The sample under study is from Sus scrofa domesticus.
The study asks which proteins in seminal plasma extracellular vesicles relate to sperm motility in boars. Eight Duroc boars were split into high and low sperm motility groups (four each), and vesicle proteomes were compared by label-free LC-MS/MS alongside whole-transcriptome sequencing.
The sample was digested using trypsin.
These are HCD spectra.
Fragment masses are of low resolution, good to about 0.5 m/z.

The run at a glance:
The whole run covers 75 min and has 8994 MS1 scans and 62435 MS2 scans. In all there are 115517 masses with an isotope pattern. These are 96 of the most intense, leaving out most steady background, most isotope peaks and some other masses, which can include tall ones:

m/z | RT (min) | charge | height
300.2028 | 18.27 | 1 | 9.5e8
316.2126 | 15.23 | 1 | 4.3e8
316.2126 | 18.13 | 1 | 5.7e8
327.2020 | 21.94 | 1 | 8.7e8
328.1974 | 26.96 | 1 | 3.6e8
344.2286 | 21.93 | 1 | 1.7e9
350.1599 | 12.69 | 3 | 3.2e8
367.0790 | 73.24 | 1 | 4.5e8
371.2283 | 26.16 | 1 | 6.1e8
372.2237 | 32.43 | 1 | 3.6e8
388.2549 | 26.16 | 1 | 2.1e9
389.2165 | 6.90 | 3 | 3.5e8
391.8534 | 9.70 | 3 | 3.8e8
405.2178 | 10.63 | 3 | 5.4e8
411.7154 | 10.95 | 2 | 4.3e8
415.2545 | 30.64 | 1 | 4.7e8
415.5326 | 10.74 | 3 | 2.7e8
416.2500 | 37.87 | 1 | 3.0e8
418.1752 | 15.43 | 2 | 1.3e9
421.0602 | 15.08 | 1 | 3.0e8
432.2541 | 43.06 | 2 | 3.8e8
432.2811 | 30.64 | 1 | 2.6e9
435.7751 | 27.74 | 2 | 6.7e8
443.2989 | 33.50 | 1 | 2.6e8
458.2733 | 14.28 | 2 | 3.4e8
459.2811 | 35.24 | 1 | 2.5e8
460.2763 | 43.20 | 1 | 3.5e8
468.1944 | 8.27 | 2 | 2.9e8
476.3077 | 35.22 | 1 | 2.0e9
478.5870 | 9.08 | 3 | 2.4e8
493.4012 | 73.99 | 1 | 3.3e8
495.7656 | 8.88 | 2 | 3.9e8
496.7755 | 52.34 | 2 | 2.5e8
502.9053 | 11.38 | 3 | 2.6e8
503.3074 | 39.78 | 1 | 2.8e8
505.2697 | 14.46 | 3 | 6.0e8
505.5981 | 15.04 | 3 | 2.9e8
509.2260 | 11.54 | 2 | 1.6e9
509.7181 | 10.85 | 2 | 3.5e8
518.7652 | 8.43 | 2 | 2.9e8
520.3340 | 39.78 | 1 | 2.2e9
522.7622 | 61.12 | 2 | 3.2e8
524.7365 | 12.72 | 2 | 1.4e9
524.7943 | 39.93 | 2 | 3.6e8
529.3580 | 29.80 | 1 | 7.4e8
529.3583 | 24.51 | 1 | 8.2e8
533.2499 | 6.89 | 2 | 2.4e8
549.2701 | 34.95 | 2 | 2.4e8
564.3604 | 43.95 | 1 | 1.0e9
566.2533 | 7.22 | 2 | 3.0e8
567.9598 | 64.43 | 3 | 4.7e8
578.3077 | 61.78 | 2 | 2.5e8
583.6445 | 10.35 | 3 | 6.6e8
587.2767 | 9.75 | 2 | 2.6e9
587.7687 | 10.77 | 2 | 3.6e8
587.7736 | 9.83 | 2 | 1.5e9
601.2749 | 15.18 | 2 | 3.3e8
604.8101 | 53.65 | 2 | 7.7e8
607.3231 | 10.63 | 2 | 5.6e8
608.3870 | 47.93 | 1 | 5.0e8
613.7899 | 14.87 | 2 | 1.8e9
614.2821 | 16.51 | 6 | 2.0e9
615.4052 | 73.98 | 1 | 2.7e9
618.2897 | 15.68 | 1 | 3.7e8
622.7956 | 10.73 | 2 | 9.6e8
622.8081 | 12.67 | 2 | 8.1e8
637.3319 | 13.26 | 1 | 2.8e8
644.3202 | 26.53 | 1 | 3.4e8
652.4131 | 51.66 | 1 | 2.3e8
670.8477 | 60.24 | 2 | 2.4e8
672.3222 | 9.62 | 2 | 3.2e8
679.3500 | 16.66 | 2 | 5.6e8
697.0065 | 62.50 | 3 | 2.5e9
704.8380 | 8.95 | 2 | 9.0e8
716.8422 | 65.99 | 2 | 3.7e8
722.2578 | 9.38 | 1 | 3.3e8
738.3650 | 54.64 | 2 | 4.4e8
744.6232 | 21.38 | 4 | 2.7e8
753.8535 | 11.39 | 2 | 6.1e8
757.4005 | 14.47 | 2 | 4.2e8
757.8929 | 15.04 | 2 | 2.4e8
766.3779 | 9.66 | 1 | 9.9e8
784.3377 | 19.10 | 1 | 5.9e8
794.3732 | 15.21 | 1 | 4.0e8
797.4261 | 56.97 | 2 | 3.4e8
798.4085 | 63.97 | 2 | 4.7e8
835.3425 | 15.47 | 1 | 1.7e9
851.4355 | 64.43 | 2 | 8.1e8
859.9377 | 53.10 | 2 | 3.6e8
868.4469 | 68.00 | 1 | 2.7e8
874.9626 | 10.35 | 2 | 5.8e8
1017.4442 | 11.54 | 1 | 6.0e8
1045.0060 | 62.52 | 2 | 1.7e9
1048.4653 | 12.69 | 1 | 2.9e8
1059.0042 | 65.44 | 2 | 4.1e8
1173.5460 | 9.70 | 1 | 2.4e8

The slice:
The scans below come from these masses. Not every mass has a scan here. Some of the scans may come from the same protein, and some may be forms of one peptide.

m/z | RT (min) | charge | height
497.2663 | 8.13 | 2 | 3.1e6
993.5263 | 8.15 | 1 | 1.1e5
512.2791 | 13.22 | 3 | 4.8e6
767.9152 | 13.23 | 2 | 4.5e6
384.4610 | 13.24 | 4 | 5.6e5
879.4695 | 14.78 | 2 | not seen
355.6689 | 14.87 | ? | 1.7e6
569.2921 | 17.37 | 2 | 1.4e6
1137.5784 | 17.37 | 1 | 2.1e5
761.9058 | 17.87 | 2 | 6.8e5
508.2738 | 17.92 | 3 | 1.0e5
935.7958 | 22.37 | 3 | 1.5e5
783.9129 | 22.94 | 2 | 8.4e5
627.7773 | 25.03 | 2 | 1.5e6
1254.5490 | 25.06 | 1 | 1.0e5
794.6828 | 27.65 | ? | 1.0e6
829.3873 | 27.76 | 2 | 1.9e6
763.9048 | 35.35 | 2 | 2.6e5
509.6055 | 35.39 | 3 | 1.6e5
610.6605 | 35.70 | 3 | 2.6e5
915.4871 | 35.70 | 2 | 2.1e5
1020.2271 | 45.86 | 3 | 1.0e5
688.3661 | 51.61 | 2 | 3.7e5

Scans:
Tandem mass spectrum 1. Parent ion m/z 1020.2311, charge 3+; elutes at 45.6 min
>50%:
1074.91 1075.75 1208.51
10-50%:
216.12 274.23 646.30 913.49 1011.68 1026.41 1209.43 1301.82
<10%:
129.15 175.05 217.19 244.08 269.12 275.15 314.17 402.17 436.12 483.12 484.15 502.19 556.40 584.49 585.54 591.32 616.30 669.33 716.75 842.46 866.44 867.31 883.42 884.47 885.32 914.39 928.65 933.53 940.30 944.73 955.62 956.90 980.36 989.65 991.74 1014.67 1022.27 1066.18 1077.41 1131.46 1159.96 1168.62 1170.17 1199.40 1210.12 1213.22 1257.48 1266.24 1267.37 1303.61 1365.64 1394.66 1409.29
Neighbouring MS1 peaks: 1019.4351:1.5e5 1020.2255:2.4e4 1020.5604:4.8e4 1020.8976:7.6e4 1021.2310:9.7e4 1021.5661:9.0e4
Proposed peptide: none found

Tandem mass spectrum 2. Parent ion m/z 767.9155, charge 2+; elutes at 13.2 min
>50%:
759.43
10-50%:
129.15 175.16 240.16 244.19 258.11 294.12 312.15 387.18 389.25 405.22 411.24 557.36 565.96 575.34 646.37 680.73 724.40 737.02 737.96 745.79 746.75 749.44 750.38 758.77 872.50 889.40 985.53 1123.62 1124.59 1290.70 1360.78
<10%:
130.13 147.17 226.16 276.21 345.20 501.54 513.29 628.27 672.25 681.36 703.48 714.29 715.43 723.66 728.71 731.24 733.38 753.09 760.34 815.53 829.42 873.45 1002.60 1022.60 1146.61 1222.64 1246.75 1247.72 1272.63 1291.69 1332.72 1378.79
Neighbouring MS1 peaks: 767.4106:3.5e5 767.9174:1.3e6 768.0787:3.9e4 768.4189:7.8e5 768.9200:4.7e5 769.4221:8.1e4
Proposed peptide: SSTEKIGTGRETLR
Estimated probability: 99%
Peak assignments:
- parent-H2O^2, 758.77
- y(1), 175.16
- y(10)^2, 565.96
- y(8)-NH3, 872.50
- y(12)^2 or b(13)^2, 680.73
- y(9)-NH3, 985.53
- b(6), 646.37
- y(3), 389.25
- y(12) or b(13), 1360.78
- y(13)^2, 724.40
- b(3)-H2O, 258.11
- y(8), 889.40
- b(4), 405.22
- b(4)-H2O, 387.18
- b(3), 276.21
- y(8)-NH3 isotope, 873.45
- a(2), 147.17
- y(13)-H2O^2, 715.43
- b(11), 1146.61
- a(13), 1332.72
- y(9), 1002.60
- b(6)-H2O, 628.27
- b(7), 703.48
- y(7)-NH3, 815.53

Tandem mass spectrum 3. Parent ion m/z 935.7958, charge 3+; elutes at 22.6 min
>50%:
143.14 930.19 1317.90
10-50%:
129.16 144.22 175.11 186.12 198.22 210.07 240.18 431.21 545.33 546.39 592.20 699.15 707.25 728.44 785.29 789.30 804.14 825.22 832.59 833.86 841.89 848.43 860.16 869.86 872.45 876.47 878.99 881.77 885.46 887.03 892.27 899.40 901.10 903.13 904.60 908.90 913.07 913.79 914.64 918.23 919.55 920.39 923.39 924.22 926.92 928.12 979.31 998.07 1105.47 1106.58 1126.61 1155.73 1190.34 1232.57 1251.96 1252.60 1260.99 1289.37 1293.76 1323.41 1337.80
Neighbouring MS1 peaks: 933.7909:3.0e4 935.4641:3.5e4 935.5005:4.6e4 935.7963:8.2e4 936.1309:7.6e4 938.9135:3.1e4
Proposed peptide: unknown

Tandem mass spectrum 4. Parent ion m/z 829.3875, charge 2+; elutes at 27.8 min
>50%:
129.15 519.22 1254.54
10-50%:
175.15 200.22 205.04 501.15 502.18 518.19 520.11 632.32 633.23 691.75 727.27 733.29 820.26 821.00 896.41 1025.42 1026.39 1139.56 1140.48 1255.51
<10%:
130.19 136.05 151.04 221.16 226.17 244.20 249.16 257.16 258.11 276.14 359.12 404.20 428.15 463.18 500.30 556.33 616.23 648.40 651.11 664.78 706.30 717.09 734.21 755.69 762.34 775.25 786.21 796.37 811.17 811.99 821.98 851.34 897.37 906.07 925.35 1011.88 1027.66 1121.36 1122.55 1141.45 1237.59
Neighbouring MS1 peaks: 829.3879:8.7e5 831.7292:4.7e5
Proposed peptide: FGAKNDEYTLPC(cam)SR
Estimated probability: 99%
Peak assignments:
- y(4), 519.22
- y(10), 1254.54
- y(9), 1140.48
- y(6), 733.29
- y(8), 1025.42
- y(7), 896.41
- y(5), 632.32
- y(11)^2, 691.75
- y(4)-NH3, 502.18
- b(2), 205.04
- b(10), 1139.56
- b(6), 633.23
- y(1), 175.15
- y(10) isotope, 1255.51
- y(4) isotope, 520.11
- b(5), 518.19
- parent-H2O^2, 820.26
- b(5)-NH3 or y(4)-H2O, 501.15
- y(12)^2, 727.27
- y(13)^2, 755.69
- y(9) isotope, 1141.45
- y(2)-H2O, 244.20
- b(5)-H2O, 500.30
- y(10)-NH3, 1237.59
- b(4), 404.20
- b(3), 276.14
- b(3)-H2O, 258.11
- y(6) isotope, 734.21
- b(10)-H2O, 1121.36
- b(6)-NH3, 616.23
- b(8), 925.35
- Y immonium, 136.05
- b(7), 762.34
- b(8)^2, 463.18

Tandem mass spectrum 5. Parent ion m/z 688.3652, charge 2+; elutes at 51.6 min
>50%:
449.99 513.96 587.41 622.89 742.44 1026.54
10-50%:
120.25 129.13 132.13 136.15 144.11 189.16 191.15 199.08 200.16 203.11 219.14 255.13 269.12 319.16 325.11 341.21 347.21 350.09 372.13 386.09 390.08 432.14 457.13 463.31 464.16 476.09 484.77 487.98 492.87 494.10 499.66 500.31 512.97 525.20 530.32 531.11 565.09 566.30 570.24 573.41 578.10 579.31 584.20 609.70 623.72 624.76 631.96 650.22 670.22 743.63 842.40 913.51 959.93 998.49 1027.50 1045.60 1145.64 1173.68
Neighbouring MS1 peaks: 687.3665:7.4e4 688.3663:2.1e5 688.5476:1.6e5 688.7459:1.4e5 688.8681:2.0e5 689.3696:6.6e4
Proposed peptide: KPERSEDALFAL
Estimated probability: 99%
Peak assignments:
- b(10)^2, 587.41
- b(11)^2, 622.89
- b(9), 1026.54
- b(9)^2, 513.96
- y(2), 203.11
- b(8), 913.51
- b(10), 1173.68
- b(7), 842.40
- y(4), 463.31
- y(3), 350.09
- a(9), 998.49
- b(9) isotope, 1027.50
- y(1), 132.13
- a(10), 1145.64

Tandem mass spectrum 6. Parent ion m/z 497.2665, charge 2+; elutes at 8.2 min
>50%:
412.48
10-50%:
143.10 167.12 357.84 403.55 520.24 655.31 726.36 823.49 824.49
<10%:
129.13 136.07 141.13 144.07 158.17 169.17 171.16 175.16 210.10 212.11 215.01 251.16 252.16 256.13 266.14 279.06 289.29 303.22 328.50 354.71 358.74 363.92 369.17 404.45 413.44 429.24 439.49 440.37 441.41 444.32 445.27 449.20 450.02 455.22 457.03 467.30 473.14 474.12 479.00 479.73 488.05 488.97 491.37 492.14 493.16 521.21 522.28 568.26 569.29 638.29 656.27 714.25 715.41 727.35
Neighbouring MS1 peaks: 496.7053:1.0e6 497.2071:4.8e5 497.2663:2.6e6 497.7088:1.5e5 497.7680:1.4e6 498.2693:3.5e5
Proposed peptide: GIPASQHQR
Estimated probability: 99%
Peak assignments:
- y(7)^2, 412.48
- y(7), 823.49
- a(2), 143.10
- y(5), 655.31
- y(7) isotope, 824.49
- y(6), 726.36
- y(5) isotope, 656.27
- y(6) isotope, 727.35
- y(6)^2, 363.92
- y(3), 440.37
- y(2), 303.22
- y(1), 175.16
- y(4), 568.26
- b(2), 171.16
- y(3) isotope, 441.41

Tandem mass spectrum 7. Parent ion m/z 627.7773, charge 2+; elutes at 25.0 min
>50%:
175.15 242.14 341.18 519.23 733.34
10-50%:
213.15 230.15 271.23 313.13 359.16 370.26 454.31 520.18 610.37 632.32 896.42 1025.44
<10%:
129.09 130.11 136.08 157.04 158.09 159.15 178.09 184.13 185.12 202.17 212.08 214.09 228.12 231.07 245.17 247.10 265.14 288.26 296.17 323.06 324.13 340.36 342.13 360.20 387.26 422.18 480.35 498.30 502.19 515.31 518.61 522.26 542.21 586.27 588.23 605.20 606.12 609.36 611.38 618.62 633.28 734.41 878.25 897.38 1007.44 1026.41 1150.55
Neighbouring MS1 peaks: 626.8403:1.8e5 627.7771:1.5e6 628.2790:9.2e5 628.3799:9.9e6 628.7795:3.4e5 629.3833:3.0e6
Against scan 4, the neutral mass is about 403.22 Da lighter. Shared peaks include scan 4's y(1), y(4), y(5), y(6), y(7) and y(8). Moved by the same mass: scan 4's b(6) to 230.15 (b(2) here), b(7) to 359.16 (b(3) here), b(8) to 522.26 (b(4) here).
Proposed peptide: NDEYTLPC(cam)SR
Estimated probability: 99%
Peak assignments:
- b(3)-H2O, 341.18
- y(1), 175.15
- y(4), 519.23
- y(6), 733.34
- y(7), 896.42
- b(3), 359.16
- b(2), 230.15
- y(5), 632.32
- y(8), 1025.44
- y(4) isotope, 520.18
- b(2)-NH3, 213.15
- y(7) isotope, 897.38
- y(6) isotope, 734.41
- y(1)-NH3, 158.09
- y(4)-NH3, 502.19
- y(8) isotope, 1026.41
- a(2), 202.17
- Y immonium, 136.08
- y(5) isotope, 633.28
- y(1)-H2O, 157.04
- y(2)-NH3, 245.17
- b(3) isotope, 360.20
- b(5)-H2O, 605.20
- y(8)-H2O, 1007.44
- b(4), 522.26
- b(2)-H2O, 212.08
- y(3), 422.18

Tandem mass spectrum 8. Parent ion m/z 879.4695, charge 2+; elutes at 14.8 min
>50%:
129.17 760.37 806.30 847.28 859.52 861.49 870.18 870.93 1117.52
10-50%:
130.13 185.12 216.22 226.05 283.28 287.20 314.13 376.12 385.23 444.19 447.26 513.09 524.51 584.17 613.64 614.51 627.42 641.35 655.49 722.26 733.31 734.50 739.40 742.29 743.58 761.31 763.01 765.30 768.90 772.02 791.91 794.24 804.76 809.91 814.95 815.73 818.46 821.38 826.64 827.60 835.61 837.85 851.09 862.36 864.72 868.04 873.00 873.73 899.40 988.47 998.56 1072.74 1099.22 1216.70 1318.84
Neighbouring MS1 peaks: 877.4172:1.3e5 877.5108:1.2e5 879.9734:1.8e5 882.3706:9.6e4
Proposed peptide: SKGPATVEEVPSEAKTK
Estimated probability: 99%
Peak assignments:
- y(7), 760.37
- parent-H2O^2, 870.18
- y(10), 1117.52
- y(8), 859.52
- y(15)^2, 772.02
- y(11), 1216.70
- y(4), 447.26
- y(9), 988.47
- y(3), 376.12
- b(2), 216.22
- y(7) isotope, 761.31
- b(9), 899.40
- y(14)^2, 743.58
- b(10), 998.56
- b(7), 641.35
- y(7)-H2O or a(8), 742.29

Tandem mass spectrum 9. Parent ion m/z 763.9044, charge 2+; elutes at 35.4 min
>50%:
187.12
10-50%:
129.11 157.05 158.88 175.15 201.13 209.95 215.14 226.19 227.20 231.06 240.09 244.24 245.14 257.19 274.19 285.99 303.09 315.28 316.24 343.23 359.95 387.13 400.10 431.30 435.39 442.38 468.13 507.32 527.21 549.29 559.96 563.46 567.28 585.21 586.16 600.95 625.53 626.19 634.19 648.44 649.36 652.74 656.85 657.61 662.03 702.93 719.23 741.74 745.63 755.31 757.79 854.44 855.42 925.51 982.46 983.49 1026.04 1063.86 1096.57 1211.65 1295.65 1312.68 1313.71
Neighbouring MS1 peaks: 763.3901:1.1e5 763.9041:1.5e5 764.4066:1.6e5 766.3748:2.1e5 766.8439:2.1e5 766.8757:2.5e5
Proposed peptide: TITDNGAGYAFIKR
Estimated probability: 99%
Peak assignments:
- a(2), 187.12
- b(2), 215.14
- y(7), 854.44
- y(12)^2, 656.85
- y(12), 1312.68
- y(1), 175.15
- y(9), 982.46
- y(10), 1096.57
- y(11), 1211.65
- y(4), 563.46
- y(2), 303.09
- b(5)-H2O, 527.21
- y(12) isotope, 1313.71
- y(8), 925.51
- b(4), 431.30
- y(7) isotope, 855.42
- b(3), 316.24
- y(9) isotope, 983.49
- y(12)-NH3, 1295.65
- y(1)-H2O, 157.05
- b(6)-NH3, 585.21

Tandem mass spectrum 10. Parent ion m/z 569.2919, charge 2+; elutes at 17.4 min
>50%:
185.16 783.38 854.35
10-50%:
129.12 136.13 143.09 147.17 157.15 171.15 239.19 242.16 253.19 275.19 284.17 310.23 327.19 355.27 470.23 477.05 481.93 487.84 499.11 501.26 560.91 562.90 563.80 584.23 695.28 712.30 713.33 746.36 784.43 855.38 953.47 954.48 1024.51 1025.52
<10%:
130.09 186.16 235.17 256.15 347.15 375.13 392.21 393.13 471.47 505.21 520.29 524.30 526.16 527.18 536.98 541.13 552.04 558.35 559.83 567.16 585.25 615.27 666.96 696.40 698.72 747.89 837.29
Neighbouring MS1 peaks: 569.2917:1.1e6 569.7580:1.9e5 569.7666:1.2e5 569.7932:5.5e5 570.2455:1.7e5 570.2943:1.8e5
Proposed peptide: IAVAAQNC(cam)YK
Estimated probability: 99%
Peak assignments:
- b(2), 185.16
- y(7), 854.35
- y(6), 783.38
- a(2), 157.15
- y(7) isotope, 855.38
- y(8), 953.47
- y(8) isotope, 954.48
- y(6) isotope, 784.43
- b(3), 284.17
- y(9), 1024.51
- y(4), 584.23
- y(1)-H2O, 129.12
- y(5), 712.30
- Y immonium, 136.13
- y(9) isotope, 1025.52
- y(5)-NH3, 695.28
- y(1), 147.17
- y(3), 470.23
- b(4), 355.27
- a(4), 327.19
- y(2), 310.23
- y(4) isotope, 585.25
- y(4)-NH3, 567.16
- y(6)^2, 392.21
- y(5)-NH3 isotope, 696.40
- y(7)-NH3, 837.29
- a(3), 256.15

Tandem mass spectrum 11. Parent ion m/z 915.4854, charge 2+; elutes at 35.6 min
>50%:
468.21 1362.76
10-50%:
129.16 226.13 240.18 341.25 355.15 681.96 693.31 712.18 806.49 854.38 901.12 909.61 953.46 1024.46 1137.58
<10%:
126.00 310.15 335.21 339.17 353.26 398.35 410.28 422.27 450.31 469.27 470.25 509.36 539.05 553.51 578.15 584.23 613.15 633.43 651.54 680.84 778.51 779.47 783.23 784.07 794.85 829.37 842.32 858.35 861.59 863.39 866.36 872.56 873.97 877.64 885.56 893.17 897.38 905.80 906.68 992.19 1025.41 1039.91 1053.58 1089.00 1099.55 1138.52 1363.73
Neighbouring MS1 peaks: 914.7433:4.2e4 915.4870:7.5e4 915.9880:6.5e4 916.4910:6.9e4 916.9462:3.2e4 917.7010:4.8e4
Against scan 10, this peptide measures about 692.39 Da heavier. The peaks in common include that scan's y(2), y(3), y(4), y(5), y(6), y(7), y(8) and y(9). Shifted by that mass: that scan's b(2) to 877.64 (b(8) here).
Proposed peptide: (pyro)-QKLDPKIAVAAQNC(cam)YK
Estimated probability: 99%
Peak assignments:
- b(4), 468.21
- y(12), 1362.76
- y(9), 1024.46
- y(12)^2, 681.96
- y(7), 854.38
- y(10), 1137.58
- y(1)-H2O, 129.16
- y(8), 953.46
- b(7), 806.49
- y(5), 712.18
- b(2), 240.18
- b(6), 693.31
- y(9) isotope, 1025.41
- b(3), 353.26
- parent-H2O^2, 906.68
- y(4), 584.23
- b(4) isotope, 469.27
- b(13)^2, 680.84
- y(6), 783.23
- y(12) isotope, 1363.73
- y(3), 470.25
- b(3)-H2O, 335.21
- y(2), 310.15
- y(11)^2, 633.43
- b(8), 877.64
- a(7), 778.51
- y(10) isotope, 1138.52
- b(4)-H2O, 450.31

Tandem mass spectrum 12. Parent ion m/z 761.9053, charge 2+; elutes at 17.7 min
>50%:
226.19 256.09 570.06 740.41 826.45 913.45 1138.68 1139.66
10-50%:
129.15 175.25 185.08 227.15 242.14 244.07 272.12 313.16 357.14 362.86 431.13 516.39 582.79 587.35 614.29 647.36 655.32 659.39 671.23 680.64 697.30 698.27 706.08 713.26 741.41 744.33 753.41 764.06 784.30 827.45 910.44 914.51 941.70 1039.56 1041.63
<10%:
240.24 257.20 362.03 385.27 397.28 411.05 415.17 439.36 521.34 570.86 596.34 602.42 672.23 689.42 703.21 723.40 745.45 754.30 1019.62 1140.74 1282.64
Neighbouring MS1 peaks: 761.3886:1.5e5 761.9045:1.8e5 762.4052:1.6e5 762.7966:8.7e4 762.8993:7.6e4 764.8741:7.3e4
Proposed peptide: (ac)-AAAEPKSPAAAGAAAAR
Estimated probability: 99%
Peak assignments:
- y(13), 1138.68
- y(10), 826.45
- b(3), 256.09
- y(13) isotope, 1139.66
- y(13)^2, 570.06
- y(11), 913.45
- b(2), 185.08
- y(10) isotope, 827.45
- y(11) isotope, 914.51
- y(12), 1041.63
- y(1), 175.25
- y(6), 516.39
- b(7), 697.30
- y(7), 587.35
- a(4), 357.14
- b(4), 385.27
- y(12)^2, 521.34

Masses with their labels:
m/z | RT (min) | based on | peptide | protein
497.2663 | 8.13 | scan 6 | GIPASQHQR | ADGRF1
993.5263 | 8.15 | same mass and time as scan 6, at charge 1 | GIPASQHQR | ADGRF1
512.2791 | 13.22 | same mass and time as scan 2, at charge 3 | SSTEKIGTGRETLR | GIPC2
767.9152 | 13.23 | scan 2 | SSTEKIGTGRETLR | GIPC2
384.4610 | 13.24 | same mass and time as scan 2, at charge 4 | SSTEKIGTGRETLR | GIPC2
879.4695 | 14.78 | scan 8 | SKGPATVEEVPSEAKTK | GIPC2
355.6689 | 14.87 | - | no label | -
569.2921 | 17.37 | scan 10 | IAVAAQNC(cam)YK | TPI1
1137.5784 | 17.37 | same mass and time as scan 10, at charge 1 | IAVAAQNC(cam)YK | TPI1
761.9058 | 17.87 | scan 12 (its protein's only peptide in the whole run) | (ac)-AAAEPKSPAAAGAAAAR | P2X purinoceptor (A0A481CG63) (rests on one peptide)
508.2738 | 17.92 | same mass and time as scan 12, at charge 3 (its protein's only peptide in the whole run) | (ac)-AAAEPKSPAAAGAAAAR | P2X purinoceptor (A0A481CG63) (rests on one peptide)
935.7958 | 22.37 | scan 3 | no label | -
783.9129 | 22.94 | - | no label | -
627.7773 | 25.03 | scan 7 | NDEYTLPC(cam)SR | ADGRF1
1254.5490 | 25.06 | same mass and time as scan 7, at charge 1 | NDEYTLPC(cam)SR | ADGRF1
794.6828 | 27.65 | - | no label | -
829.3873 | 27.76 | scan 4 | FGAKNDEYTLPC(cam)SR | ADGRF1
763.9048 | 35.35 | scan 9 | TITDNGAGYAFIKR | GIPC2
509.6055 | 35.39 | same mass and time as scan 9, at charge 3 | TITDNGAGYAFIKR | GIPC2
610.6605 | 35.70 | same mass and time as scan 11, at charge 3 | (pyro)-QKLDPKIAVAAQNC(cam)YK | TPI1
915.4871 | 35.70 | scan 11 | (pyro)-QKLDPKIAVAAQNC(cam)YK | TPI1
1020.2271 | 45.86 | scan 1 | no label | -
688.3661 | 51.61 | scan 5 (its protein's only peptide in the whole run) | KPERSEDALFAL | TOM1L2 (rests on one peptide)

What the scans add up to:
- Scans 2, 8 and 9: 3 peptides of GIPC PDZ domain containing family member 2 (GIPC2, A0A4X1UTB4). These scans cover residues 130-143, 213-226 and 229-245 of its 314 residues.
- Scans 4, 6 and 7: 3 peptides of Adhesion G protein-coupled receptor F1 (ADGRF1, A0A4X1V3F9). These scans cover residues 281-294 and 450-458 of its 927 residues.
- Scans 10 and 11: 2 peptides of Triosephosphate isomerase (TPI1, Q29371). These scans cover residues 54-69 of its 248 residues.